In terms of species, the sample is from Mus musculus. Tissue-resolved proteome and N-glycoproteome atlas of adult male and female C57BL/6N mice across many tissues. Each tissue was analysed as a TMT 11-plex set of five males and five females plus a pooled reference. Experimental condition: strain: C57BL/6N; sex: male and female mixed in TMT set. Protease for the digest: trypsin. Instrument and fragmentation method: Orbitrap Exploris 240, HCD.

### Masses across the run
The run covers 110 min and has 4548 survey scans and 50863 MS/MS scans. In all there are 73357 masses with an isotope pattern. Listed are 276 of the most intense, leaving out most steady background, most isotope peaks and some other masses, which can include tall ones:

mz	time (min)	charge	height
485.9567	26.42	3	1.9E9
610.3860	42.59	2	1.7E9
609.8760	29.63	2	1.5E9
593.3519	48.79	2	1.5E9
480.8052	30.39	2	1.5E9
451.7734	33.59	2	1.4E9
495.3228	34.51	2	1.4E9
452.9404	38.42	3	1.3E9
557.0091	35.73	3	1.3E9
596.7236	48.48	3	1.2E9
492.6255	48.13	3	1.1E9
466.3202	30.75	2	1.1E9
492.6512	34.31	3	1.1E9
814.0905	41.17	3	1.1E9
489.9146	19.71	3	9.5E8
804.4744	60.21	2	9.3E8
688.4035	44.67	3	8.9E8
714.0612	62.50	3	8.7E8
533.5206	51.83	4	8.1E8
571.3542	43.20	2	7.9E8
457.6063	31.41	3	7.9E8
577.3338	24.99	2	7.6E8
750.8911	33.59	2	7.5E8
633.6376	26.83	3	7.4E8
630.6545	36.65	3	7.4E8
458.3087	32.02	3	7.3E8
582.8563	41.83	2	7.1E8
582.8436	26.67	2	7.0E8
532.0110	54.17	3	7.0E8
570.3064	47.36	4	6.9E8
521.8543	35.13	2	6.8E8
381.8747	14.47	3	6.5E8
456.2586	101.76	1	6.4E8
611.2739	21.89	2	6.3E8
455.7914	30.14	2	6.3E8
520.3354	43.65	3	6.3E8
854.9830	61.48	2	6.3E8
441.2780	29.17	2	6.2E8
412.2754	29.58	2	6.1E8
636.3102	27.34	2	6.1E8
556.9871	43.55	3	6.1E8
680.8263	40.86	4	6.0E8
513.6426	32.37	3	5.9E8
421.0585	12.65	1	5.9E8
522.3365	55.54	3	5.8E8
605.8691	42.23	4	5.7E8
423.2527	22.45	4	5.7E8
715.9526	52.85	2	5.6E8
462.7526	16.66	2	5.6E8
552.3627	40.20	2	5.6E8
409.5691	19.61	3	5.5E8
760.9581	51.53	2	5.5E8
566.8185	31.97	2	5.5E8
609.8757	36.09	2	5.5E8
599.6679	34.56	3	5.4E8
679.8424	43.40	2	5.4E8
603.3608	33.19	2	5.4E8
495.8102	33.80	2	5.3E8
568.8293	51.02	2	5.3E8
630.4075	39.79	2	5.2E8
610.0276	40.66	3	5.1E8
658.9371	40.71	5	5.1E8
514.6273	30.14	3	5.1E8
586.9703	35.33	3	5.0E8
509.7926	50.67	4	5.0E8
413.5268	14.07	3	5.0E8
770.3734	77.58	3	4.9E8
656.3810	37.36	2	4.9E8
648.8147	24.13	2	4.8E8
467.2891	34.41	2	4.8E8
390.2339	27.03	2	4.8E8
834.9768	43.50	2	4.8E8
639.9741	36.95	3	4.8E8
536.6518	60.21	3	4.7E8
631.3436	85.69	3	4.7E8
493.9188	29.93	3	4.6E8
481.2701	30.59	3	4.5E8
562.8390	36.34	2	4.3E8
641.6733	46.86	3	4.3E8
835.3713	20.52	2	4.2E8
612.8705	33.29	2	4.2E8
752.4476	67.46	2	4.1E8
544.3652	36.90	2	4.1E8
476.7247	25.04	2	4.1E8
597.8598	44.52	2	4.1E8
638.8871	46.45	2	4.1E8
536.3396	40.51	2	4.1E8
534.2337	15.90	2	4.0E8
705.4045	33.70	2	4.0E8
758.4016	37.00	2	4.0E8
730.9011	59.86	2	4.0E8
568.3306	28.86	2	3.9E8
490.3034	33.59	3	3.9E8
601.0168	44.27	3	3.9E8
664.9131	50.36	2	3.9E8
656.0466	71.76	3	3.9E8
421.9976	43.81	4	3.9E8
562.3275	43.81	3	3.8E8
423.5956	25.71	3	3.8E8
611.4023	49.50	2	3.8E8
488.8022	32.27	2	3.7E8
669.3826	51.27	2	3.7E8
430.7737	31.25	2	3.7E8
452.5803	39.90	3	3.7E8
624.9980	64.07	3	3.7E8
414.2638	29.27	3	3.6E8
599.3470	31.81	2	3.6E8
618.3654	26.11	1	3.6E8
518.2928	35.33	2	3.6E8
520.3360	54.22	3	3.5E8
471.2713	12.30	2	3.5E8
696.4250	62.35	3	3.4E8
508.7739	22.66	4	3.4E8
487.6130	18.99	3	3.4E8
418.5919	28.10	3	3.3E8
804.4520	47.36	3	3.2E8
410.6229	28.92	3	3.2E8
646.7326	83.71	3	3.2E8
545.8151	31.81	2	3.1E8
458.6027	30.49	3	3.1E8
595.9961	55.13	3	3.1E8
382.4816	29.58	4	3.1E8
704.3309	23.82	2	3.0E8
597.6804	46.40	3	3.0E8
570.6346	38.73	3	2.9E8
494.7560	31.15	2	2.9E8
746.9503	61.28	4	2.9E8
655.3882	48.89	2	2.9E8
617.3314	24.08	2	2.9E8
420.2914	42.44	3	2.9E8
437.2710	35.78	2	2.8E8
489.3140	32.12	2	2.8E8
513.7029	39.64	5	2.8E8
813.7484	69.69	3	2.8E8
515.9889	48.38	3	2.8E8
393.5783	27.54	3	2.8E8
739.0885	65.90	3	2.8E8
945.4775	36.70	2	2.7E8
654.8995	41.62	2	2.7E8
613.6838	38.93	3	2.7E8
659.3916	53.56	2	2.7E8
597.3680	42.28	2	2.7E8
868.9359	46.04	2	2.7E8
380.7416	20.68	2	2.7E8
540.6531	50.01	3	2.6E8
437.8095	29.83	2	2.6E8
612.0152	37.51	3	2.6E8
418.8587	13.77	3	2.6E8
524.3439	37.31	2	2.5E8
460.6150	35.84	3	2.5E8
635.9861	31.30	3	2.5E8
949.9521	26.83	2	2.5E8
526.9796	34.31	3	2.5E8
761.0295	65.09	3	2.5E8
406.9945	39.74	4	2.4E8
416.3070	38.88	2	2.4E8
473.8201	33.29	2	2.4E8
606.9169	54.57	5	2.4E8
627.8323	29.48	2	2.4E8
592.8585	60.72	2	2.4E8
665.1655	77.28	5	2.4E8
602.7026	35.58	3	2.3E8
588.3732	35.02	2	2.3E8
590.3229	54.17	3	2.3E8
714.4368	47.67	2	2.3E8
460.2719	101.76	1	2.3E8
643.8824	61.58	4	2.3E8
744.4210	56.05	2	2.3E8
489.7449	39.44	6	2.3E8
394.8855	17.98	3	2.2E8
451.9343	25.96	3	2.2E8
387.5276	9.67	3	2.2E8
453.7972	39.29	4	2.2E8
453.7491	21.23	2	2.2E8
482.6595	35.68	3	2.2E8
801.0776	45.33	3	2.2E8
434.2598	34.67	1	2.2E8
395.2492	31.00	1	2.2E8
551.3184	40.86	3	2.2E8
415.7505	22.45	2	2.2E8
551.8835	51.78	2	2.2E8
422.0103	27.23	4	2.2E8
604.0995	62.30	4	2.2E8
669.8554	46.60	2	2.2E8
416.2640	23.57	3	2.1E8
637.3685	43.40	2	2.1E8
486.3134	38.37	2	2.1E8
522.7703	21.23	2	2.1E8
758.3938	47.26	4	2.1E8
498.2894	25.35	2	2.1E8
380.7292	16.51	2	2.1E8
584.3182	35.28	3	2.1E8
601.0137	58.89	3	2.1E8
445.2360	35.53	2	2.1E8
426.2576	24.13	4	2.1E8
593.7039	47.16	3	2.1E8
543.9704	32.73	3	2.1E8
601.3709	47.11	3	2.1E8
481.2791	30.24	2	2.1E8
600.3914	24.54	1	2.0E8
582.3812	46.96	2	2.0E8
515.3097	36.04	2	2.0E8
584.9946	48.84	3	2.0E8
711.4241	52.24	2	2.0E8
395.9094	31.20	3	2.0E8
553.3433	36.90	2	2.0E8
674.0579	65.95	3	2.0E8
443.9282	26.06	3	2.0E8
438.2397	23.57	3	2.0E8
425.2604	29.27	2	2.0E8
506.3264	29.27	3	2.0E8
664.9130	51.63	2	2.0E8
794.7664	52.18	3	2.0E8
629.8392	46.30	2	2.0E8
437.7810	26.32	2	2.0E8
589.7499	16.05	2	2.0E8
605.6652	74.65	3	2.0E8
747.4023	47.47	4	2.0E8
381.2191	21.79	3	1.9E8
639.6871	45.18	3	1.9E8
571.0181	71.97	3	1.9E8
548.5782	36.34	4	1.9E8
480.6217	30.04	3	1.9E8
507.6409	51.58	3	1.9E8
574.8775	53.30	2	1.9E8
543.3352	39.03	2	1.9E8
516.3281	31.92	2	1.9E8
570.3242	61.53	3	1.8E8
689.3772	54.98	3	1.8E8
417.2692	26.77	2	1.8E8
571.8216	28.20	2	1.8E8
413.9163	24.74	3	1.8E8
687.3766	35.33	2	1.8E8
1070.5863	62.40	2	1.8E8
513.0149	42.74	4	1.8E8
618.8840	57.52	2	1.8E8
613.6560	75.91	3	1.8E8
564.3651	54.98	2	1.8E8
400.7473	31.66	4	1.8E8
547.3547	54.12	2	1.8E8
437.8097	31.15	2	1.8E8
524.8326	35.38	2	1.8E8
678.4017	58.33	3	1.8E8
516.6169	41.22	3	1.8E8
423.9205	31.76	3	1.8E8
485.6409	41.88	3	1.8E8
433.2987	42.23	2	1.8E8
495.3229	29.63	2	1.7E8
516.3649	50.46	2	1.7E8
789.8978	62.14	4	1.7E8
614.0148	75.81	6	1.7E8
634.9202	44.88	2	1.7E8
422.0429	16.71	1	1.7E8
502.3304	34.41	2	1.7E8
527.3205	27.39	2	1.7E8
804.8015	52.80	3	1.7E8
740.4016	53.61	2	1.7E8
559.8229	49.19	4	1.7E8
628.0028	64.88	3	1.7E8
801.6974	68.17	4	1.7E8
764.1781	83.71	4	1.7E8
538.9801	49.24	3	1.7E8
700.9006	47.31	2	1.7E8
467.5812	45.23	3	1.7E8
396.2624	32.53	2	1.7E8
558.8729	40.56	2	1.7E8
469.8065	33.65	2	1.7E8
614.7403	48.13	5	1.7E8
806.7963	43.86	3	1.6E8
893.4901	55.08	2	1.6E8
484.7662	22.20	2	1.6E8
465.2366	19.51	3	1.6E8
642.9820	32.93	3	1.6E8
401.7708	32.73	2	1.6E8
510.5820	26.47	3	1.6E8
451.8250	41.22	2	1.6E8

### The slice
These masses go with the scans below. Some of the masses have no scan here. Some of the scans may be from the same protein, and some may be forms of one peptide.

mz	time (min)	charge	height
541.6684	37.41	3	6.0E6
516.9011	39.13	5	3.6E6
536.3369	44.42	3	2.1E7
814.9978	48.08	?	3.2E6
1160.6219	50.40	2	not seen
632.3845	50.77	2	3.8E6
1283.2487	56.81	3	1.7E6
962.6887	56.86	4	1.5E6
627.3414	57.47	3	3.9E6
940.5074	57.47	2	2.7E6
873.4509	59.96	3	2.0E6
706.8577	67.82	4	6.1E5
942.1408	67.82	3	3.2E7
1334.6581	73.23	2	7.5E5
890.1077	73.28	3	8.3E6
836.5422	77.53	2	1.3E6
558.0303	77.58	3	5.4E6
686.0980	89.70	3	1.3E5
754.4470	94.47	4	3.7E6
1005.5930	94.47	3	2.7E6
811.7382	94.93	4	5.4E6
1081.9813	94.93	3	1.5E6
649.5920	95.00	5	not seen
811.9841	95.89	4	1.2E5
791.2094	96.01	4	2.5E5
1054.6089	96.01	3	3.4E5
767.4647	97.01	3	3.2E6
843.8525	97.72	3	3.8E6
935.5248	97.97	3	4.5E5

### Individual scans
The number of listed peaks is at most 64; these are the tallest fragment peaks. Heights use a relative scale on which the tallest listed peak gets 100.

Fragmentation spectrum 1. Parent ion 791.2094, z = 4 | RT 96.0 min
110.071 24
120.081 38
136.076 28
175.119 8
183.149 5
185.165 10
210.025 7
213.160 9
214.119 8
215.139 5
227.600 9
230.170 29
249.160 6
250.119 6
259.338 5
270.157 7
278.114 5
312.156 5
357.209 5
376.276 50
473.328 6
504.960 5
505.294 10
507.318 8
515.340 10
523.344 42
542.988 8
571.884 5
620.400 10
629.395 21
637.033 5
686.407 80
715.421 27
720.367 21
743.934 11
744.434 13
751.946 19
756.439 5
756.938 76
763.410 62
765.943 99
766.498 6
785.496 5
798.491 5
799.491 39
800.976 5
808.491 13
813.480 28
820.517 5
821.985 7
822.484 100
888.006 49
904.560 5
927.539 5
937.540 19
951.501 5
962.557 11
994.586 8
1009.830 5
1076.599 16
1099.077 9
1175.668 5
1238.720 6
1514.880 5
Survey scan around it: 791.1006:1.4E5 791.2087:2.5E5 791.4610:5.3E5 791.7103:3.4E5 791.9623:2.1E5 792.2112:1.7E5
Peak annotations:
822.484: b11++
765.943: b10++
686.407: y3
756.938: b10-H2O++
376.276: y1
888.006: b12++
523.344: y2
799.491: y4
120.081: immonium F
230.170: whole tag
813.480: b11-H2O++
136.076: immonium Y
715.421: b9++
629.395: b7++
937.540: b13++
1076.599: y6
962.557: y5
515.340: b5++
185.165: int. VL-CO
213.160: int. VL
214.119: int. VN
250.119: int. NY-CO
1238.720: b18++
215.139: int. TL
278.114: int. NY
1175.668: y7
571.884: b6++
Plausible peptides: {"(tmt)-K(tmt)LISELDDGTLMVLVNYIYFK(tmt)": 0.99}
Protein: Serine (or cysteine) peptidase inhibitor, clade A, member 3K (Serpina3k, A0A0R4J0I1)

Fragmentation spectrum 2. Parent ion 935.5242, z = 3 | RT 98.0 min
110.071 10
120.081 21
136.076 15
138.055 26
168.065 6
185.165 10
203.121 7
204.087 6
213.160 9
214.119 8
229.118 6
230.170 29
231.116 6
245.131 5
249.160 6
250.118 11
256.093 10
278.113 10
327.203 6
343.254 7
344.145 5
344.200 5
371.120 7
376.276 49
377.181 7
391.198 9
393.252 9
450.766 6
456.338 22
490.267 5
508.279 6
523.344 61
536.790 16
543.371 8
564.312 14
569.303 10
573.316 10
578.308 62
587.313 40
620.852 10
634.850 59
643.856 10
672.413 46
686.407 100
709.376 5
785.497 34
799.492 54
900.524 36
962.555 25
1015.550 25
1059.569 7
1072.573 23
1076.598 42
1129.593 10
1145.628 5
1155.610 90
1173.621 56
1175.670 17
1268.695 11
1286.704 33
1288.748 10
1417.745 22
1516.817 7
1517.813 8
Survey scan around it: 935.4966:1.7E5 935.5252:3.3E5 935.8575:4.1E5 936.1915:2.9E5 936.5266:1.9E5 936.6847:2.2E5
Compared with scan 1, this peptide measures about 357.26 Da lighter. The peaks in common include scan 1's y1, y2, y3, y4, y5, y6 and y7.
Peak annotations:
686.407: y3
1155.610: b9-H2O
523.344: y2
1173.621: b9
799.492: y4
376.276: y1
672.413: b4
1076.598: y6
900.524: b6
785.497: b5
1286.704: b10
230.170: whole tag
1015.550: b7
962.555: y5
1072.573: b8
1417.745: b11
456.338: b2
120.081: immonium F
1175.670: y7
136.076: immonium Y
1268.695: b10-H2O
250.118: int. NY-CO
1288.748: y8
185.165: int. VL-CO
278.113: int. NY
213.160: int. VL
391.198: int. NYI
543.371: b3
214.119: int. VN
1517.813: b12 isotope
1516.817: b12
343.254: b1
203.121: int. MV-CO
377.181: int. VNY
1059.569: y6-NH3
231.116: int. MV
229.118: int. LD
327.203: int. LVN
490.267: int. LVNY
344.145: int. LDD
344.200: int. LMV
245.131: int. LM
1145.628: a9
Plausible peptides: {"(tmt)-LISELDDGTLMVLVNYIYFK(tmt)": 0.99}
Protein: Serine (or cysteine) peptidase inhibitor, clade A, member 3K (Serpina3k, A0A0R4J0I1)

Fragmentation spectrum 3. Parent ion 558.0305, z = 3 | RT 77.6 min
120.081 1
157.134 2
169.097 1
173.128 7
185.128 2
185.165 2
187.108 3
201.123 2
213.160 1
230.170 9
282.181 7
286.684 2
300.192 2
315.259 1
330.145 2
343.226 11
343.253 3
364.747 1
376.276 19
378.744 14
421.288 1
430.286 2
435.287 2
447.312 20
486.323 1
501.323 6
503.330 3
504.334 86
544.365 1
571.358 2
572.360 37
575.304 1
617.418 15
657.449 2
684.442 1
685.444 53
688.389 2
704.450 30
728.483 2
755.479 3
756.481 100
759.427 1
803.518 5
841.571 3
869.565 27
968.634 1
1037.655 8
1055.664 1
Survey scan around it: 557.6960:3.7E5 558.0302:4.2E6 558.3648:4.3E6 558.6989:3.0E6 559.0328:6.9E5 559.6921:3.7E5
Peak annotations:
756.481: b6
504.334: y3
685.444: b5
572.360: b4
704.450: y5
869.565: b7
447.312: y2
376.276: y1
617.418: y4
230.170: whole tag
1037.655: b9-H2O
173.128: int. SL-CO
282.181: int. LVS-H2O
501.323: b3
803.518: y6
187.108: int. VS
343.253: b1
841.571: a7
157.134: int. AL-CO
185.165: int. LV-CO
657.449: a5
185.128: int. AL
728.483: a6
201.123: int. SL
430.286: b2
300.192: int. LVS
968.634: b8
213.160: int. LV
315.259: a1
169.097: int. VS-H2O
1055.664: b9
486.323: y3-H2O
544.365: a4
Plausible peptides: {"(tmt)-ISAALALVSLGAK(tmt)": 0.80, "(tmt)-ISAALAIVSLGAK(tmt)": 0.20}
Leucine and isoleucine cannot be told apart here.
Protein: Serine (or cysteine) peptidase inhibitor, clade A, member 3K (Serpina3k, A0A0R4J0I1) (or a close relative)

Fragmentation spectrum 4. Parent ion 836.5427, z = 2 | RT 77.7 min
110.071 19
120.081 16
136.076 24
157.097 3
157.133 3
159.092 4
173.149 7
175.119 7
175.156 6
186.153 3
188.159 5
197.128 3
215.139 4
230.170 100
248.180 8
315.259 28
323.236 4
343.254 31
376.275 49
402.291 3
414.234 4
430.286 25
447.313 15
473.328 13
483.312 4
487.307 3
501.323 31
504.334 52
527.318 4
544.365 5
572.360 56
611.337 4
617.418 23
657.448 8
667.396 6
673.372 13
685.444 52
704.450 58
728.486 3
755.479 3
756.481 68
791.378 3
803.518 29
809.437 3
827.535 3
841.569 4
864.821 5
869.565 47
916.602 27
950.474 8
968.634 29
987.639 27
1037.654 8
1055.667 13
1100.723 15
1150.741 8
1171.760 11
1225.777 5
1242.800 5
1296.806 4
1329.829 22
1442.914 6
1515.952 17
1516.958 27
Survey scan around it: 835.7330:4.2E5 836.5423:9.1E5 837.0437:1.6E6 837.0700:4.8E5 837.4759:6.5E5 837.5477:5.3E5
Peak annotations:
230.170: whole tag
756.481: b6
704.450: y5
572.360: b4
685.444: b5
504.334: y3
376.275: y1
869.565: b7
501.323: b3
343.254: b1
968.634: b8
803.518: y6
315.259: a1
987.639: y8
916.602: y7
430.286: b2
617.418: y4
1329.829: y12
1100.723: y9
447.313: y2
1055.667: b9
473.328: a3
1171.760: y10
1037.654: b9-H2O
657.448: a5
1150.741: b10-H2O
544.365: a4
1242.800: y11
1225.777: b11
841.569: a7
483.312: b3-H2O
1296.806: b12
487.307: y3-NH3
827.535: precursor-H2O++
728.486: a6
402.291: a2
Plausible peptides: {"(tmt)-ISAALALVSLGAK(tmt)": 0.80, "(tmt)-ISAALAIVSLGAK(tmt)": 0.20}
Leucine and isoleucine cannot be told apart here.
Protein: Serine (or cysteine) peptidase inhibitor, clade A, member 3K (Serpina3k, A0A0R4J0I1) (or a close relative)

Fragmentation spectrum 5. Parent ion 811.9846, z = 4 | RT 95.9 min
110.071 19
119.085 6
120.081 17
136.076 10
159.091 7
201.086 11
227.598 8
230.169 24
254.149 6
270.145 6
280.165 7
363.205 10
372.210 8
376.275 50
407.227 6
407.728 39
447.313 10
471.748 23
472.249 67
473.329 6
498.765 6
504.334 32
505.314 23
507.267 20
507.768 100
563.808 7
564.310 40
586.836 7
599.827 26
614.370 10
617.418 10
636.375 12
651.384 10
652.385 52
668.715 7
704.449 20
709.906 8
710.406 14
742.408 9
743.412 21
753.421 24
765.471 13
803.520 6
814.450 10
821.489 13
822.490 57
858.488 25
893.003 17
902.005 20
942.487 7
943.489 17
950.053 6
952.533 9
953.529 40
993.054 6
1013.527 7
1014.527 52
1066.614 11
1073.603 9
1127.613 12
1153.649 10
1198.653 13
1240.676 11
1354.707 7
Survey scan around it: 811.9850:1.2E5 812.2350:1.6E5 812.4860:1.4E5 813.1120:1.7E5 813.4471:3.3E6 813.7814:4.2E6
Peak annotations:
376.275: y1
504.334: y3
858.488: b11++
753.421: b9++
230.169: whole tag
902.005: b12++
704.449: y5
893.003: b12-H2O++
120.081: immonium F
765.471: y14++
636.375: b7++
617.418: y4
447.313: y2
709.906: b8++
586.836: b6++
803.520: y6
993.054: b14-H2O++
Plausible peptides: {"(tmt)-N(deam)QDK(tmt)NIVFSPLSISAALALVSLGAK(tmt)": 0.65, "(tmt)-NQDK(tmt)N(deam)IVFSPLSISAALALVSLGAK(tmt)": 0.20, "(tmt)-NQ(deam)DK(tmt)NIVFSPLSISAALALVSLGAK(tmt)": 0.10}
Localization is not certain.
Protein: Serine (or cysteine) peptidase inhibitor, clade A, member 3K (Serpina3k, A0A0R4J0I1)

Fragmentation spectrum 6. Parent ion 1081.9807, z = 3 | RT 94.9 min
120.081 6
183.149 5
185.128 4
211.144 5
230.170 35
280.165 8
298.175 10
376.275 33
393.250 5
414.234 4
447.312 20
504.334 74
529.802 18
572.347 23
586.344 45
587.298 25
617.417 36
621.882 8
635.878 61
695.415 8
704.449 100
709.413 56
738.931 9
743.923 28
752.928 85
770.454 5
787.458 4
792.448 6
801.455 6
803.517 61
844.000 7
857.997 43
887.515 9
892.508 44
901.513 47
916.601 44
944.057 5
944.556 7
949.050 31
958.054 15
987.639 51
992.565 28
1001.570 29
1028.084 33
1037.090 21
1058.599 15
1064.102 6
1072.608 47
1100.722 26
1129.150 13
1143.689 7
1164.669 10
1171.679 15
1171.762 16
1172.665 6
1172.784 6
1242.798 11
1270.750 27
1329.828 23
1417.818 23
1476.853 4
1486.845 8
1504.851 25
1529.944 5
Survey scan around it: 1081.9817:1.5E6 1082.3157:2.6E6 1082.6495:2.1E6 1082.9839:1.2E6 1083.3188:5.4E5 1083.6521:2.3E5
Peak annotations:
704.449: y5
752.928: b9++
504.334: y3
803.517: y6
635.878: b7++
709.413: b8++
987.639: y8
1072.608: b16++
901.513: b12++
586.344: b6++
916.601: y7
892.508: b12-H2O++
857.997: b11++
617.417: y4
230.170: whole tag
376.275: y1
1028.084: b15-H2O++
949.050: b13-H2O++
1001.570: b14++
992.565: b14-H2O++
743.923: b9-H2O++
1270.750: b7
1100.722: y9
587.298: b3
1504.851: b9
1417.818: b8
1329.828: y12
1037.090: b15++
447.312: y2
529.802: b5++
1171.762: y10
1058.599: b5
958.054: b13++
1171.679: b6
1129.150: b17++
1242.798: y11
1164.669: b18++
298.175: int. SPL
1486.845: b9-H2O
280.165: int. SPL-H2O
944.556: b4
1143.689: a6
792.448: b10-H2O++
801.455: b10++
120.081: immonium F
1064.102: b16-NH3++
211.144: int. PL
1529.944: y14
183.149: int. PL-CO
185.128: int. AL
1476.853: a9
Plausible peptides: {"(tmt)-NQDK(tmt)NIVFSPLSISAALALVSLGAK(tmt)": 0.99}
Protein: Serine (or cysteine) peptidase inhibitor, clade A, member 3K (Serpina3k, A0A0R4J0I1)

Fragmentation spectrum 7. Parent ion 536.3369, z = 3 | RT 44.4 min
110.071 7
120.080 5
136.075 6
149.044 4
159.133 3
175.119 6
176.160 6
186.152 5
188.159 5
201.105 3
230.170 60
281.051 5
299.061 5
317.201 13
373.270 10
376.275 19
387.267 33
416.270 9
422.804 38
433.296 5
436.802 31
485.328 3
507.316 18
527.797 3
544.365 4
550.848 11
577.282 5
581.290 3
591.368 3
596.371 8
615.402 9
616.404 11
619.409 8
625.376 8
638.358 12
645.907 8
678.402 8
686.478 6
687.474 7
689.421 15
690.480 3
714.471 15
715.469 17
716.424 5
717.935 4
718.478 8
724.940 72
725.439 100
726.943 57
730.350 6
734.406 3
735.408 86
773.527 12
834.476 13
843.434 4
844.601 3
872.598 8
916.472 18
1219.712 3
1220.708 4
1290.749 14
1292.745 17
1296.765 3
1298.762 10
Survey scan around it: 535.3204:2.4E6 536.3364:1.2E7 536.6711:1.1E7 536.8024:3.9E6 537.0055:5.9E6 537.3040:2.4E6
Peak annotations:
735.408: y4
230.170: whole tag
387.267: b3++
436.802: b4++
376.275: y1
507.316: y2
834.476: y5
317.201: b1
638.358: y3
773.527: b3
550.848: b6++
416.270: b2
872.598: b4
596.371: y6++
645.907: y7++
485.328: b5++
844.601: a4
Plausible peptides: {"(tmt)-SVK(tmt)VPMMK(tmt)": 0.99}
Protein: Serine (or cysteine) peptidase inhibitor, clade A, member 3K (Serpina3k, A0A0R4J0I1) (or a close relative)

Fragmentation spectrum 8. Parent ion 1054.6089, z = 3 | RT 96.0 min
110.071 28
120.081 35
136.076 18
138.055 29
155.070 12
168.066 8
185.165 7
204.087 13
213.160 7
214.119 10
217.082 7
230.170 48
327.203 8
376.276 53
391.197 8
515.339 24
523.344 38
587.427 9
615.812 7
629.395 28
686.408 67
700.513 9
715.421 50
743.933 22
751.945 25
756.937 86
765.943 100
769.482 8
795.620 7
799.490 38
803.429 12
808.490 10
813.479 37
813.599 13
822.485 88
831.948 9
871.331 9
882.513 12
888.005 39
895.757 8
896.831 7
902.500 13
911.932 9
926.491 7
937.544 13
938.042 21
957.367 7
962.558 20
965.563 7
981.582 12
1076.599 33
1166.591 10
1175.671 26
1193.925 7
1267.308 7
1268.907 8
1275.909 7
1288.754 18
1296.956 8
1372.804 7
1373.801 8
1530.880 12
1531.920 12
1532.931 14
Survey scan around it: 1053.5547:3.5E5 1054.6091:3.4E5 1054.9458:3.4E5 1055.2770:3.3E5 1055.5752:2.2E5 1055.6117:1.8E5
Same neutral mass as scan 1, in a different charge state and at about the same time. Recurring here: scan 1's b13++, y1, y2, y3, y4, y5, y6 and y7.
Peak annotations:
765.943: b10++
822.485: b11++
756.937: b10-H2O++
686.408: y3
376.276: y1
715.421: b9++
230.170: whole tag
888.005: b12++
523.344: y2
799.490: y4
813.479: b11-H2O++
120.081: immonium F
1076.599: y6
629.395: b7++
1175.671: y7
515.339: b5++
938.042: b13++ isotope
962.558: y5
1288.754: y8
136.076: immonium Y
813.599: b3
937.544: b13++
1530.880: b10
214.119: int. VN
700.513: b2
587.427: b1
391.197: int. NYI
1373.801: b8 isotope
327.203: int. LVN
185.165: int. VL-CO
213.160: int. VL
217.082: int. SE
1372.804: b8
Plausible peptides: {"(tmt)-K(tmt)LISELDDGTLMVLVNYIYFK(tmt)": 0.99}
Protein: Serine (or cysteine) peptidase inhibitor, clade A, member 3K (Serpina3k, A0A0R4J0I1)

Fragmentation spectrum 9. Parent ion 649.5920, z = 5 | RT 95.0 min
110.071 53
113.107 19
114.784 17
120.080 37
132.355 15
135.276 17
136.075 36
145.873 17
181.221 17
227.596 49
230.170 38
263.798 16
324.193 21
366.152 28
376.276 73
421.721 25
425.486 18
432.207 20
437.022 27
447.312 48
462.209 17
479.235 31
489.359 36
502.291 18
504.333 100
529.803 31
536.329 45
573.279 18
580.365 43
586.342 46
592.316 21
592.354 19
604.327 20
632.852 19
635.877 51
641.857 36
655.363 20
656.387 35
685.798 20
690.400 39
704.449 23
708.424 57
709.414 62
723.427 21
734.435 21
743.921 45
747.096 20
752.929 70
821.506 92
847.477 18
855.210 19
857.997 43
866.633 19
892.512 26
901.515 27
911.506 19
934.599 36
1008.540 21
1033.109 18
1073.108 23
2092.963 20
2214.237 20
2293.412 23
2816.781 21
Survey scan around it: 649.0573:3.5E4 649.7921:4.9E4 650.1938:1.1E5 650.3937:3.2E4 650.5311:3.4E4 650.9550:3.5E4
Same neutral mass as scan 6, at another charge and at about the same time. Shared peaks include that scan's b8++, b9++, b11++, b12++, y1, y2, y3 and y5.
Peak annotations:
504.333: y3
376.276: y1
752.929: b9++
709.414: b8++
635.877: b7++
447.312: y2
586.342: b6++
743.921: b9-H2O++
857.997: b11++
230.170: whole tag
120.080: immonium F
529.803: b5++
901.515: b12++
892.512: b12-H2O++
704.449: y5
Plausible peptides: {"(tmt)-NQDK(tmt)NIVFSPLSISAALALVSLGAK(tmt)": 0.90}
Protein: Serine (or cysteine) peptidase inhibitor, clade A, member 3K (Serpina3k, A0A0R4J0I1)

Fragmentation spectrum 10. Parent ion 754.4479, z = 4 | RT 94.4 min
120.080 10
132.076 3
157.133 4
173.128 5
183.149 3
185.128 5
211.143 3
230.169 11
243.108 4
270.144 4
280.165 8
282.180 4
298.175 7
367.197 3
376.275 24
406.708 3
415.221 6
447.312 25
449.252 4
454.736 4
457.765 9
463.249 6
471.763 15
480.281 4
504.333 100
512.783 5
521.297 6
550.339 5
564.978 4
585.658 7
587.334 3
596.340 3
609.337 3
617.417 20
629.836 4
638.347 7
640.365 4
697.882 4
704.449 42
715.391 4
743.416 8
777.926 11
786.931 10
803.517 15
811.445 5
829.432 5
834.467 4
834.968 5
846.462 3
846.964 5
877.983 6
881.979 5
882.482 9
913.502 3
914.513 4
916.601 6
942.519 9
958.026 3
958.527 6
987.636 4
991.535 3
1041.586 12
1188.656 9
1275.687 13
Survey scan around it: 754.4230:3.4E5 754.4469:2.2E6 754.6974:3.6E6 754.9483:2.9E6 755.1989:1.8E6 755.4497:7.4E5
Against scan 6, the neutral mass is about 229.16 Da lighter. Shared peaks include scan 6's y1, y2, y3, y4, y5, y6, y7 and y8. Shifted by that mass, divided by the ion's charge: scan 6's b4 to 715.391, b5 to 829.432, b5++ to 415.221, b6 to 942.519, b6++ to 471.763.
Peak annotations:
504.333: y3
704.449: y5
447.312: y2
376.275: y1
617.417: y4
803.517: y6
471.763: b6++
1275.687: b9
1041.586: b7
777.926: b12-H2O++
230.169: whole tag
120.080: immonium F
786.931: b12++
1188.656: b8
942.519: b6
280.165: int. SPL-H2O
743.416: b11++
298.175: int. SPL
638.347: b9++
415.221: b5++
877.983: b14-H2O++
463.249: b6-NH3++
916.601: y7
521.297: b7++
958.527: b16++ isotope
185.128: int. AL
512.783: b7-NH3++
829.432: b5
834.968: b13-NH3++
715.391: b4
243.108: b2
834.467: b13-H2O++
987.636: y8
629.836: b9-NH3++
157.133: int. AL-CO
958.026: b16++
587.334: int. DK(tmt)N
183.149: int. PL-CO
913.502: b15-H2O++
406.708: b5-NH3++
211.143: int. PL
Plausible peptides: {"NQDK(tmt)NIVFSPLSISAALALVSLGAK(tmt)": 0.99}
Protein: Serine (or cysteine) peptidase inhibitor, clade A, member 3K (Serpina3k, A0A0R4J0I1)

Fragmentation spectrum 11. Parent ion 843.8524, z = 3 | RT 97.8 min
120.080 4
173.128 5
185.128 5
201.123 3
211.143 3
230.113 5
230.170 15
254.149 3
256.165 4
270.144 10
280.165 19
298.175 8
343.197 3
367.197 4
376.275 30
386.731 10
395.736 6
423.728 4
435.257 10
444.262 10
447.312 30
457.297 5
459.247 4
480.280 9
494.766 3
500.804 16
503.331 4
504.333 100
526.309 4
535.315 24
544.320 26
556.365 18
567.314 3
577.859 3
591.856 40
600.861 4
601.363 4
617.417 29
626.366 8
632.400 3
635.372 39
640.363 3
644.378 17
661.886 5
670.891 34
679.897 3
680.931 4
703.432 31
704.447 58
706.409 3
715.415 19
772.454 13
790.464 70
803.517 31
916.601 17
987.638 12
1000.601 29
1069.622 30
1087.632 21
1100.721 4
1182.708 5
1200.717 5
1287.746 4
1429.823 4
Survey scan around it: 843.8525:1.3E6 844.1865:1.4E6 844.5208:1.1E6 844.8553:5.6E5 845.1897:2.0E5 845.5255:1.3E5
Against scan 10, the neutral mass is about 485.23 Da lighter. The peaks in common include that scan's y1, y2, y3, y4, y5, y6, y7 and y8. Moved by the same mass: that scan's b6 to 457.297 (b2 here), b7 to 556.365 (b3 here), b8 to 703.432 (b4 here), b9 to 790.464 (b5 here).
Peak annotations:
504.333: y3
790.464: b5
704.447: y5
703.432: b4
803.517: y6
447.312: y2
376.275: y1
1069.622: b8-H2O
617.417: y4
1000.601: b7
1087.632: b8
280.165: int. SPL-H2O
556.365: b3
916.601: y7
230.170: whole tag
772.454: b5-H2O
987.638: y8
298.175: int. SPL
457.297: b2
1200.717: b9
1182.708: b9-H2O
185.128: int. AL
230.113: int. SAA
173.128: int. LS-CO
120.080: immonium F
1429.823: b12
256.165: int. AAL
1287.746: b10
1100.721: y9
211.143: int. PL
343.197: int. ISAA
201.123: int. LS
Plausible peptides: {"(tmt)-NIVFSPLSISAALALVSLGAK(tmt)": 0.85, "(tmt)-NIVFSPLSISAALAIVSLGAK(tmt)": 0.15}
Leucine and isoleucine cannot be told apart here.
Protein: Serine (or cysteine) peptidase inhibitor, clade A, member 3K (Serpina3k, A0A0R4J0I1) (or a close relative)

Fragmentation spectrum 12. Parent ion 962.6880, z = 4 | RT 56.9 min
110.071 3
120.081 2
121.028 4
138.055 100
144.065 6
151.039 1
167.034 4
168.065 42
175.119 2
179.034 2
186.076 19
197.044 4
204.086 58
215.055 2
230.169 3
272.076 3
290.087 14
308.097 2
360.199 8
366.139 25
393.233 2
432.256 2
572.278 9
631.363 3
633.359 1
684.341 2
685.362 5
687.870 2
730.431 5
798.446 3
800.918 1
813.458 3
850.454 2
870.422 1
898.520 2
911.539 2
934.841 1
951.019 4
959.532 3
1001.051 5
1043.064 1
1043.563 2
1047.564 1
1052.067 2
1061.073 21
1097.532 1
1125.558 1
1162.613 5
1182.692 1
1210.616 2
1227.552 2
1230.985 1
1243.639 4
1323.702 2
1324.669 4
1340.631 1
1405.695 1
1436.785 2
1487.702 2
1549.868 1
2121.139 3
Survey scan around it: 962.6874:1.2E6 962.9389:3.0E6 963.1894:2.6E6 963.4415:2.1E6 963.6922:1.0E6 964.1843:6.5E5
Peak annotations:
138.055: HexNAc fragment oxonium
204.086: HexNAc oxonium
168.065: HexNAc-2H2O oxonium
366.139: HexHexNAc oxonium
1061.073: Y1++
186.076: HexNAc-H2O oxonium
290.087: NeuGc-H2O oxonium
572.278: y5
360.199: y3
144.065: HexNAc fragment oxonium
685.362: y6
1162.613: Y2++
1243.639: Y3++
1324.669: Y4++
959.532: Y0++
2121.139: Y1
230.169: whole tag
798.446: y7
175.119: y1
308.097: NeuGc oxonium
393.233: b1
911.539: y8
1405.695: Y5++
1182.692: y11
Plausible peptides: {"(tmt)-YTGN(HexNAc4Hex5NeuGc1)ASALLILPDQGR": 0.90}
Protein: Serine (or cysteine) peptidase inhibitor, clade A, member 3K (Serpina3k, A0A0R4J0I1)

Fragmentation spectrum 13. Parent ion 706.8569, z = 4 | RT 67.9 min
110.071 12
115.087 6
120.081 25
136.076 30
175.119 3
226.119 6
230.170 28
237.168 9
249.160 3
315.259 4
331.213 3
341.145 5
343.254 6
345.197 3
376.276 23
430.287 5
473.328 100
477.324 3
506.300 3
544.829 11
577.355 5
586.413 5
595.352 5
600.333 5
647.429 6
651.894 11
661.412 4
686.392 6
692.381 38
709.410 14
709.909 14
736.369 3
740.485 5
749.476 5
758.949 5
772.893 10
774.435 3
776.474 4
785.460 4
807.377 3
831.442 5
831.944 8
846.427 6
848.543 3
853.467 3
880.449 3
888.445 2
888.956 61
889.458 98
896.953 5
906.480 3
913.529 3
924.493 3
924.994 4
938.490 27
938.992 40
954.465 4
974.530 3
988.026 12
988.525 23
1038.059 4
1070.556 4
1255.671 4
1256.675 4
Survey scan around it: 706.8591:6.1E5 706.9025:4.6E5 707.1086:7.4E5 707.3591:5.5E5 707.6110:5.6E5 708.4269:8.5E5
Peak annotations:
692.381: b4
136.076: immonium Y
230.170: whole tag
120.081: immonium F
772.893: y10++
343.254: b1
846.427: y11++
577.355: b3
896.953: y12++
430.287: b2
600.333: y7++
954.465: y13++
315.259: a1
175.119: y1
331.213: y3++
888.445: y12-NH3++
Plausible peptides: {"(tmt)-ISFDPQDTFESEFYLDEK(tmt)R": 0.99}
Protein: Serine (or cysteine) peptidase inhibitor, clade A, member 3K (Serpina3k, A0A0R4J0I1) (or a close relative)

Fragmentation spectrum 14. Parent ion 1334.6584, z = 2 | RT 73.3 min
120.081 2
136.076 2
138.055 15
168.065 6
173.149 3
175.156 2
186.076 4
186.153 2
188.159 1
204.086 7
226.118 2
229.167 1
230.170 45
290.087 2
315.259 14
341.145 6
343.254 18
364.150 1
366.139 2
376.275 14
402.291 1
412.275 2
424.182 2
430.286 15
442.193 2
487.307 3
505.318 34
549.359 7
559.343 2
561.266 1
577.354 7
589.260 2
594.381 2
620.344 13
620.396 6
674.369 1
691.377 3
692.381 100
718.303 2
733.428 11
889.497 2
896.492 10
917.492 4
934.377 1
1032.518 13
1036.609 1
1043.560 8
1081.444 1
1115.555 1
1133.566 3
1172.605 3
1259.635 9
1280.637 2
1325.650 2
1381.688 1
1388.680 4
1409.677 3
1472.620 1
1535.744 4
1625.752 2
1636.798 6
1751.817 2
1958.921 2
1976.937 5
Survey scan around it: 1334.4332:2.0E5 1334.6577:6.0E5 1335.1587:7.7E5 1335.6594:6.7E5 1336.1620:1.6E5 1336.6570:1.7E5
Against scan 13, this peptide measures about 156.10 Da lighter. Recurring here: scan 13's b1, b2, b3 and b4.
Peak annotations:
692.381: b4
230.170: whole tag
505.318: y2
343.254: b1
430.286: b2
376.275: y1
315.259: a1
620.344: y3
1032.518: b7
733.428: y4
896.492: y5
1259.635: y8
1043.560: y6
577.354: b3
549.359: a3
341.145: int. DPQ
1636.798: y11
1976.937: y14
1388.680: y9
917.492: b6
1535.744: y10
1172.605: y7
487.307: y2-H2O
1133.566: b8
1409.677: b10
226.118: int. PQ
1625.752: b12
120.081: immonium F
1280.637: b9
136.076: immonium Y
718.303: int. PQDTFE
559.343: b3-H2O
1751.817: y12
1325.650: precursor-H2O++
412.275: b2-H2O
442.193: int. PQDT
889.497: a6
1958.921: y14-H2O
589.260: int. PQDTF
402.291: a2
674.369: b4-H2O
1381.688: a10
364.150: int. DTF
1115.555: b8-H2O
Plausible peptides: {"(tmt)-ISFDPQDTFESEFYLDEK(tmt)": 0.99}
Protein: Serine (or cysteine) peptidase inhibitor, clade A, member 3K (Serpina3k, A0A0R4J0I1) (or a close relative)

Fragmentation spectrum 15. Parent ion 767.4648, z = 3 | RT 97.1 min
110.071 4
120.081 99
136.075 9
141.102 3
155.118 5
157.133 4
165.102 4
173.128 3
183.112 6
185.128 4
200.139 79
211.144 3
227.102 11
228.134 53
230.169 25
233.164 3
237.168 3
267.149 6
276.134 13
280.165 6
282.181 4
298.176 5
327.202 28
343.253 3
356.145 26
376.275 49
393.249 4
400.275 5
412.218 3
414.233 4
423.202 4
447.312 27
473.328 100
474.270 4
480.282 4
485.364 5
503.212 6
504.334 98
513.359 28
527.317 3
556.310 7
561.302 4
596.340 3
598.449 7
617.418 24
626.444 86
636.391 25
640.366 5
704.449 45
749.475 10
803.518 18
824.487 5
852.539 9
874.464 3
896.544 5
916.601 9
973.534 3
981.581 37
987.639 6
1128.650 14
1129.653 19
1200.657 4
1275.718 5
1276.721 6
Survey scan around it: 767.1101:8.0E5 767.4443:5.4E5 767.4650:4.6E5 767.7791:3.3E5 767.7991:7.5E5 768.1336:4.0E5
Compared with scan 11, this peptide measures about 229.16 Da lighter. Recurring here: that scan's y1, y2, y3, y4, y5, y6, y7 and y8. Moved by the same mass: scan 11's b2 to 228.134, b3 to 327.202, b4 to 474.270, b5 to 561.302, b12 to 1200.657.
Peak annotations:
120.081: immonium F
504.334: y3
200.139: a2
228.134: b2
376.275: y1
704.449: y5
327.202: b3
447.312: y2
230.169: whole tag
617.418: y4
803.518: y6
916.601: y7
987.639: y8
280.165: int. SPL-H2O
298.176: int. SPL
185.128: int. AL
561.302: b5
157.133: int. AL-CO
1200.657: b12
474.270: b4
211.144: int. PL
Plausible peptides: {"NIVFSPLSISAALALVSLGAK(tmt)": 0.80, "NIVFSPLSISAALAIVSLGAK(tmt)": 0.20}
Leucine and isoleucine cannot be told apart here.
Protein: Serine (or cysteine) peptidase inhibitor, clade A, member 3K (Serpina3k, A0A0R4J0I1) (or a close relative)

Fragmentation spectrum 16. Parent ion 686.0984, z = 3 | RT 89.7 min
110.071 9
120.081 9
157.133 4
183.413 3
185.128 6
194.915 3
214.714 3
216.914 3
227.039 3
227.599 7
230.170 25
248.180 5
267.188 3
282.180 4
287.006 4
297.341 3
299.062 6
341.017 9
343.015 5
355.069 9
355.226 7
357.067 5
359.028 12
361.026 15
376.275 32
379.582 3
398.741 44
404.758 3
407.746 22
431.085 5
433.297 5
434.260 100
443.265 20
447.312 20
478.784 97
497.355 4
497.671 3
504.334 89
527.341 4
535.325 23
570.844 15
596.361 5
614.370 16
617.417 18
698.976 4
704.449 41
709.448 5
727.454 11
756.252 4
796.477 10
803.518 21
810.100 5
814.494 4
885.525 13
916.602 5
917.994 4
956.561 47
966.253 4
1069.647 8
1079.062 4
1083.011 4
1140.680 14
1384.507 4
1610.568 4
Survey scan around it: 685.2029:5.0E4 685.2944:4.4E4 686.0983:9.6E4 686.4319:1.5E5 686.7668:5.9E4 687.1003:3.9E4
Compared with scan 11, this peptide measures about 473.26 Da lighter. Recurring here: that scan's y1, y2, y3, y4, y5, y6 and y7. Shifted by that mass: scan 11's b7 to 527.341 (b3 here), b8 to 614.370 (b4 here), b9 to 727.454 (b5 here), b12 to 956.561 (b8 here).
Peak annotations:
504.334: y3
956.561: b8
704.449: y5
376.275: y1
230.170: whole tag
803.518: y6
447.312: y2
617.417: y4
614.370: b4
1140.680: b10
885.525: b7
727.454: b5
796.477: b6-H2O
1069.647: b9
596.361: b4-H2O
709.448: b5-H2O
916.602: y7
527.341: b3
Plausible peptides: {"(tmt)-SPLSISAALALVSLGAK(tmt)": 0.80, "(tmt)-SPLSISAALAIVSLGAK(tmt)": 0.20}
Leucine and isoleucine cannot be told apart here.
Protein: Serine (or cysteine) peptidase inhibitor, clade A, member 3K (Serpina3k, A0A0R4J0I1) (or a close relative)

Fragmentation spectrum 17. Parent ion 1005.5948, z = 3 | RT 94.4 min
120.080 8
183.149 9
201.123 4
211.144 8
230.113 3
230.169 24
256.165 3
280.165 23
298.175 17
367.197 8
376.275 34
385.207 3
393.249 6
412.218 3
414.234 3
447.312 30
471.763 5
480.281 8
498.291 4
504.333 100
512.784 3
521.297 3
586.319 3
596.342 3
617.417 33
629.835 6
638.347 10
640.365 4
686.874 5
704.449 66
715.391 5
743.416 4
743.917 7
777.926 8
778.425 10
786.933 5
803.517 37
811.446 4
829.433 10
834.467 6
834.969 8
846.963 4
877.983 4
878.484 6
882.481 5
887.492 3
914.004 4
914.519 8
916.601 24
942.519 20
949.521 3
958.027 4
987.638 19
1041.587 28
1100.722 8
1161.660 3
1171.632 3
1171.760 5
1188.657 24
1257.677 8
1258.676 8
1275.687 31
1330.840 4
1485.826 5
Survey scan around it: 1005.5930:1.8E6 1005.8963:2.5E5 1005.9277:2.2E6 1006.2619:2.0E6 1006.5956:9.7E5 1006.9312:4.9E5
Same neutral mass as scan 10, at another charge and at about the same time. Recurring here: scan 10's y1, y2, y3, y4, y5, y6, y7 and y8.
Peak annotations:
504.333: y3
704.449: y5
803.517: y6
376.275: y1
617.417: y4
1275.687: b9
447.312: y2
1041.587: b7
916.601: y7
1188.657: b8
230.169: whole tag
280.165: int. SPL-H2O
942.519: b6
987.638: y8
298.175: int. SPL
829.433: b5
778.425: b12-NH3++
638.347: b9++
183.149: int. PL-CO
1258.676: b9-H2O isotope
1257.677: b9-H2O
211.144: int. PL
914.519: a6
120.080: immonium F
1100.722: y9
834.969: b13-H2O++ isotope
777.926: b12-H2O++
743.917: b11++ isotope
834.467: b13-H2O++
878.484: b14-NH3++
629.835: b9-NH3++
471.763: b6++
1171.760: y10
1485.826: b11
786.933: b12++
686.874: b10++
715.391: b4
743.416: b11++
958.027: b16++
498.291: int. PLSIS
201.123: int. LS
877.983: b14-H2O++
385.207: int. SPLS
949.521: b16-NH3++
230.113: int. SAA
1171.632: b8-NH3
256.165: int. AAL
586.319: b8-NH3++
521.297: b7++
512.784: b7-NH3++
Plausible peptides: {"NQDK(tmt)NIVFSPLSISAALALVSLGAK(tmt)": 0.99}
Protein: Serine (or cysteine) peptidase inhibitor, clade A, member 3K (Serpina3k, A0A0R4J0I1)

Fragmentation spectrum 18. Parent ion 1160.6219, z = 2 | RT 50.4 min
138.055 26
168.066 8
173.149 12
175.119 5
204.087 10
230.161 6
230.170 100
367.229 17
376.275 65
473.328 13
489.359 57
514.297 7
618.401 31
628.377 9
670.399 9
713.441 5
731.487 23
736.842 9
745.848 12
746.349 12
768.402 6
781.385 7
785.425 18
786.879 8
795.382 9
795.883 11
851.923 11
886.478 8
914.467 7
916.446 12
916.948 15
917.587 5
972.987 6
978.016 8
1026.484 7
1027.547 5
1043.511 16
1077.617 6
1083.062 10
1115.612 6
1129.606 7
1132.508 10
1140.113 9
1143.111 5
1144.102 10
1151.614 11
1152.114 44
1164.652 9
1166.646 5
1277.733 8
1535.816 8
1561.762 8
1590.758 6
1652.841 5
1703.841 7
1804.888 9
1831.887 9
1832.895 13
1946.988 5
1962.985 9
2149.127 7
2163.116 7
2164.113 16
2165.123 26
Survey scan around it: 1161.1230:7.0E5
Peak annotations:
230.170: whole tag
376.275: y1
489.359: y2
1152.114: precursor-NH3++
618.401: y3
731.487: y4
785.425: b4
367.229: b1
1043.511: b6
916.948: b13++ isotope
1832.895: b13 isotope
746.349: b10++ isotope
745.848: b10++
916.446: b13++
1151.614: precursor-H2O++
795.883: b11++ isotope
851.923: b12++
795.382: b11++
1164.652: y8
1831.887: b13
736.842: b10-H2O++
670.399: b3
1277.733: y9
1535.816: y11
886.478: a5
1026.484: b6-NH3
914.467: b5
514.297: b2
1077.617: y7
972.987: b14++
917.587: y6
Plausible peptides: {"(tmt)-HFRDEELSC(cam)SVLELK(tmt)": 0.99}
Protein: Serine (or cysteine) peptidase inhibitor, clade A, member 3K (Serpina3k, A0A0R4J0I1) (or a close relative)

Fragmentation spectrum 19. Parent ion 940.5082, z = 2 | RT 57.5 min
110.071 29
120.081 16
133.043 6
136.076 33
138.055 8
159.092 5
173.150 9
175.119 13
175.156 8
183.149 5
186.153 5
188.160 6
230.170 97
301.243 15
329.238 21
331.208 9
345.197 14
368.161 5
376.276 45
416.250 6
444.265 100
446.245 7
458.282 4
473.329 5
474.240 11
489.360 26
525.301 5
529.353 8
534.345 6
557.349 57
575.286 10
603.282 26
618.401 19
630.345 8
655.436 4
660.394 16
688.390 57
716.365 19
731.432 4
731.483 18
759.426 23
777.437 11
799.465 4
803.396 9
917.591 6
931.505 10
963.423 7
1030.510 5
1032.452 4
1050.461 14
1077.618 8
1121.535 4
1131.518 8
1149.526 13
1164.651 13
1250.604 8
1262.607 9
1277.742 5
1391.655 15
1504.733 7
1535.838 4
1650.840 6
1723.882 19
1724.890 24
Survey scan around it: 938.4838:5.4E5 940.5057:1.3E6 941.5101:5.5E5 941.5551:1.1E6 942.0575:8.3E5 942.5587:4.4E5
Against scan 18, this peptide measures about 440.23 Da lighter. The peaks in common include that scan's y1, y2, y3, y4, y6, y7, y8 and y9. Shifted by that mass: that scan's b4 to 345.197 (b1 here), b5 to 474.240 (b2 here), b6 to 603.282 (b3 here), b13 to 1391.655 (b10 here).
Peak annotations:
230.170: whole tag
376.276: y1
489.360: y2
603.282: b3
716.365: b4
618.401: y3
731.483: y4
1391.655: b10
1050.461: b7
345.197: b1
1164.651: y8
1149.526: b8
474.240: b2
931.505: precursor-H2O++
575.286: a3
1262.607: b9
803.396: b5
1131.518: b8-H2O
1077.618: y7
963.423: b6
446.245: a2
1504.733: b11
917.591: y6
133.043: immonium C(cam)
1277.742: y9
1121.535: a8
1032.452: b7-H2O
Plausible peptides: {"(tmt)-DEELSC(cam)SVLELK(tmt)": 0.99}
Protein: Serine (or cysteine) peptidase inhibitor, clade A, member 3K (Serpina3k, A0A0R4J0I1) (or a close relative)

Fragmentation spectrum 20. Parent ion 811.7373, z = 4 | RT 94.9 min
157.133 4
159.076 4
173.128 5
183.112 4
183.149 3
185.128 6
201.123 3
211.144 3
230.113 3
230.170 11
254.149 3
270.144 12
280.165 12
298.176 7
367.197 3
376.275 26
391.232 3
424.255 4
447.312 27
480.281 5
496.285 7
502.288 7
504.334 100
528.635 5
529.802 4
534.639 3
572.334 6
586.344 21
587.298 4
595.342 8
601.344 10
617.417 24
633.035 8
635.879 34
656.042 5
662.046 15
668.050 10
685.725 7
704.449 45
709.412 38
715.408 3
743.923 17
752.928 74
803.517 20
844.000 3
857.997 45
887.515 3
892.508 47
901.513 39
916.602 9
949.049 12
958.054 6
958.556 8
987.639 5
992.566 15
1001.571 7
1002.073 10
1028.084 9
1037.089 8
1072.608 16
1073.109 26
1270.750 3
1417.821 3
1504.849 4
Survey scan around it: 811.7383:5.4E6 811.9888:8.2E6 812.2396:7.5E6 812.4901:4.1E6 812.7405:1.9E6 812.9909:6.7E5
The same neutral mass as scan 6, at another charge and at about the same time. Recurring here: scan 6's y1, y2, y3, y4, y5, y6, y7 and y8.
Peak annotations:
504.334: y3
752.928: b9++
892.508: b12-H2O++
704.449: y5
857.997: b11++
901.513: b12++
709.412: b8++
635.879: b7++
447.312: y2
376.275: y1
1073.109: b16++ isotope
617.417: y4
586.344: b6++
803.517: y6
743.923: b9-H2O++
1072.608: b16++
992.566: b14-H2O++
949.049: b13-H2O++
280.165: int. SPL-H2O
230.170: whole tag
1002.073: b14++ isotope
1028.084: b15-H2O++
916.602: y7
1037.089: b15++
958.556: b13++ isotope
1001.571: b14++
298.176: int. SPL
958.054: b13++
185.128: int. AL
987.639: y8
173.128: int. LS-CO
157.133: int. AL-CO
587.298: b3
183.112: int. LS-H2O
159.076: int. SA
529.802: b5++
1504.849: b9
1270.750: b7
183.149: int. PL-CO
201.123: int. LS
1417.821: b8
230.113: int. SAA
211.144: int. PL
Plausible peptides: {"(tmt)-NQDK(tmt)NIVFSPLSISAALALVSLGAK(tmt)": 0.99}
Protein: Serine (or cysteine) peptidase inhibitor, clade A, member 3K (Serpina3k, A0A0R4J0I1)

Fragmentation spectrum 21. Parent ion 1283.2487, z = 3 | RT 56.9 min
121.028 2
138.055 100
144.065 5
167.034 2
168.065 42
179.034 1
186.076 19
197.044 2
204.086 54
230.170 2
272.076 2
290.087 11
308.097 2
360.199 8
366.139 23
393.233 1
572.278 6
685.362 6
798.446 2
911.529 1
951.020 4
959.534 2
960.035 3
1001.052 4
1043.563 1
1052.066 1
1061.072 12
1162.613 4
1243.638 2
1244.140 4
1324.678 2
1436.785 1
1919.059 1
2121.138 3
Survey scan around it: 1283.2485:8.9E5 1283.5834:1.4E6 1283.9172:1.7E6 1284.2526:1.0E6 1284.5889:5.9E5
Peak annotations:
138.055: HexNAc fragment oxonium
204.086: HexNAc oxonium
168.065: HexNAc-2H2O oxonium
366.139: HexHexNAc oxonium
186.076: HexNAc-H2O oxonium
1061.072: Y1++
290.087: NeuGc-H2O oxonium
360.199: y3
572.278: y5
685.362: y6
144.065: HexNAc fragment oxonium
1244.140: Y3++ isotope
1162.613: Y2++
960.035: Y0++ isotope
2121.138: Y1
1243.638: Y3++
230.170: whole tag
308.097: NeuGc oxonium
959.534: Y0++
798.446: y7
393.233: b1
911.529: y8
Plausible peptides: {"(tmt)-YTGN(HexNAc4Hex5NeuGc1)ASALLILPDQGR": 0.90}
Protein: Serine (or cysteine) peptidase inhibitor, clade A, member 3K (Serpina3k, A0A0R4J0I1)

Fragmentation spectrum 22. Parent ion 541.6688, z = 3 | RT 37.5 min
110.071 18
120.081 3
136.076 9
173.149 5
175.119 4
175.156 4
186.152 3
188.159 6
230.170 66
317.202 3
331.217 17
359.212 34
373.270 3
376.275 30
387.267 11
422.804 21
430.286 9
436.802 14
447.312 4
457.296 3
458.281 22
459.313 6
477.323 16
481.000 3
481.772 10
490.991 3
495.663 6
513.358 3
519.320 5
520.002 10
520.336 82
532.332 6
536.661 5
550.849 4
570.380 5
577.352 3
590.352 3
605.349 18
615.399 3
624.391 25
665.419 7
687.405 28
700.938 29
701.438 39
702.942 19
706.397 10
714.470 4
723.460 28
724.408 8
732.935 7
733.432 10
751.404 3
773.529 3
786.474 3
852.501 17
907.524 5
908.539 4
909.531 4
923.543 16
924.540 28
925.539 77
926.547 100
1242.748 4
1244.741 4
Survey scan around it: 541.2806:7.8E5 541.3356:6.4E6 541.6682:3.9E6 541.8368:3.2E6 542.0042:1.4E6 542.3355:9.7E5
Against scan 7, this peptide measures about 16.00 Da heavier. The peaks in common include scan 7's b1, b3, b3++, b4++, b6++ and y1. Moved by the same mass: that scan's y4 to 751.404.
Peak annotations:
520.336: precursor-CH4SO+++
230.170: whole tag
376.275: y1
687.405: y4-CH4SO
436.802: b4++
387.267: b3++
459.313: y2-CH4SO
550.849: b6++
317.202: b1
590.352: y3-CH4SO
773.529: b3
786.474: y5-CH4SO
751.404: y4
Plausible peptides: {"(tmt)-SVK(tmt)VPMM(ox)K(tmt)": 0.75, "(tmt)-SVK(tmt)VPM(ox)MK(tmt)": 0.15}
Localization is not certain.
Protein: Serine (or cysteine) peptidase inhibitor, clade A, member 3K (Serpina3k, A0A0R4J0I1) (or a close relative)

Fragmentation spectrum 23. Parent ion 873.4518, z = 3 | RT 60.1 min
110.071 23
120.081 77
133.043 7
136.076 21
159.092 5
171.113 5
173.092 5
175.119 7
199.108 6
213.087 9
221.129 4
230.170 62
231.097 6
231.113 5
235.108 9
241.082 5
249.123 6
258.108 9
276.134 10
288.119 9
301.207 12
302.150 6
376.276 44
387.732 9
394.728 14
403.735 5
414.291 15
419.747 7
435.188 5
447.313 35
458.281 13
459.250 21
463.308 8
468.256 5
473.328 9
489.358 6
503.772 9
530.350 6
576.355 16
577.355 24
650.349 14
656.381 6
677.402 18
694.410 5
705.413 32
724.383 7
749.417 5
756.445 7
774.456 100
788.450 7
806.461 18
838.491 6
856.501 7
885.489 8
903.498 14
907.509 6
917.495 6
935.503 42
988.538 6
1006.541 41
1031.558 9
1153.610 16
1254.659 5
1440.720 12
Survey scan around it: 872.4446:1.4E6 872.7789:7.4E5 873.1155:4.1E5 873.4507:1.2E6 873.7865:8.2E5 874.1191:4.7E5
Peak annotations:
774.456: y5
120.081: immonium F
230.170: whole tag
376.276: y1
935.503: b6
1006.541: b7
447.313: y2
705.413: b4
577.355: b3
136.076: immonium Y
677.402: y4
806.461: b5
1153.610: b8
576.355: y3
414.291: b2
903.498: y6
1440.720: b11
301.207: b1
276.134: int. FQ
288.119: int. TAD
387.732: y5++
258.108: int. QQ(deam)
1031.558: y7
213.087: int. TE-H2O
885.489: y6-H2O
788.450: b5-H2O
756.445: y5-H2O
231.097: int. TE
907.509: a6
988.538: b7-H2O
249.123: int. FT
199.108: int. PT
917.495: b6-H2O
1254.659: b9
173.092: int. TA
171.113: int. PT-CO
231.113: int. FT-H2O
435.188: int. FTAD
221.129: int. FT-CO
Plausible peptides: {"(tmt)-ALYQTEAFTADFQQ(deam)PTEAK(tmt)": 0.95}
Protein: Serine (or cysteine) peptidase inhibitor, clade A, member 3K (Serpina3k, A0A0R4J0I1)

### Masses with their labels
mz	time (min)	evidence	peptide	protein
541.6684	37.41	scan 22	(tmt)-SVK(tmt)VPMM(ox)K(tmt) (site uncertain)	Serpina3k (or a close relative)
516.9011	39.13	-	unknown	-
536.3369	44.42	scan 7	(tmt)-SVK(tmt)VPMMK(tmt)	Serpina3k (or a close relative)
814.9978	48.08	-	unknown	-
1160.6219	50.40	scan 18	(tmt)-HFRDEELSC(cam)SVLELK(tmt)	Serpina3k (or a close relative)
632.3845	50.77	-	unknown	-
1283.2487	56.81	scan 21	(tmt)-YTGN(HexNAc4Hex5NeuGc1)ASALLILPDQGR	Serpina3k
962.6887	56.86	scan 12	(tmt)-YTGN(HexNAc4Hex5NeuGc1)ASALLILPDQGR	Serpina3k
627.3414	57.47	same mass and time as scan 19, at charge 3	(tmt)-DEELSC(cam)SVLELK(tmt)	Serpina3k (or a close relative)
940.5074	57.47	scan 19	(tmt)-DEELSC(cam)SVLELK(tmt)	Serpina3k (or a close relative)
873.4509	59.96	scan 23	(tmt)-ALYQTEAFTADFQQ(deam)PTEAK(tmt)	Serpina3k
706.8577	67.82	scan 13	(tmt)-ISFDPQDTFESEFYLDEK(tmt)R	Serpina3k (or a close relative)
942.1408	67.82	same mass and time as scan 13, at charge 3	(tmt)-ISFDPQDTFESEFYLDEK(tmt)R	Serpina3k (or a close relative)
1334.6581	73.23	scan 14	(tmt)-ISFDPQDTFESEFYLDEK(tmt)	Serpina3k (or a close relative)
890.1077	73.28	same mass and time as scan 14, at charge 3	(tmt)-ISFDPQDTFESEFYLDEK(tmt)	Serpina3k (or a close relative)
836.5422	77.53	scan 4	(tmt)-ISAALALVSLGAK(tmt) (I or L uncertain)	Serpina3k (or a close relative)
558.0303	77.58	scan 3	(tmt)-ISAALALVSLGAK(tmt) (I or L uncertain)	Serpina3k (or a close relative)
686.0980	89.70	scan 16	(tmt)-SPLSISAALALVSLGAK(tmt) (I or L uncertain)	Serpina3k (or a close relative)
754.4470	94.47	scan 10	NQDK(tmt)NIVFSPLSISAALALVSLGAK(tmt)	Serpina3k
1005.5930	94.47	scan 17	NQDK(tmt)NIVFSPLSISAALALVSLGAK(tmt)	Serpina3k
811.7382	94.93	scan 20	(tmt)-NQDK(tmt)NIVFSPLSISAALALVSLGAK(tmt)	Serpina3k
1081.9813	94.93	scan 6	(tmt)-NQDK(tmt)NIVFSPLSISAALALVSLGAK(tmt)	Serpina3k
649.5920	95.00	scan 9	(tmt)-NQDK(tmt)NIVFSPLSISAALALVSLGAK(tmt)	Serpina3k
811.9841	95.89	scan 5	(tmt)-N(deam)QDK(tmt)NIVFSPLSISAALALVSLGAK(tmt) (site uncertain)	Serpina3k
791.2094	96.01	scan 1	(tmt)-K(tmt)LISELDDGTLMVLVNYIYFK(tmt)	Serpina3k
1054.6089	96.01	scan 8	(tmt)-K(tmt)LISELDDGTLMVLVNYIYFK(tmt)	Serpina3k
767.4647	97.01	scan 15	NIVFSPLSISAALALVSLGAK(tmt) (I or L uncertain)	Serpina3k (or a close relative)
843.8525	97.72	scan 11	(tmt)-NIVFSPLSISAALALVSLGAK(tmt)	Serpina3k (or a close relative)
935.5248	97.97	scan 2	(tmt)-LISELDDGTLMVLVNYIYFK(tmt)	Serpina3k

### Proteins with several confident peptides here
- Scans 1, 2, 3, 4, 5, 6, 7, 8, 9, 10, 11, 12, 13, 14, 15, 16, 17, 18, 19, 20, 21, 22 and 23: 13 peptides of Serine (or cysteine) peptidase inhibitor, clade A, member 3K (Serpina3k, A0A0R4J0I1). These scans cover residues 67-91, 158-176, 193-213, 218-244 and 252-282 of its 418 residues. 8 of the peptides could also come from a close relative.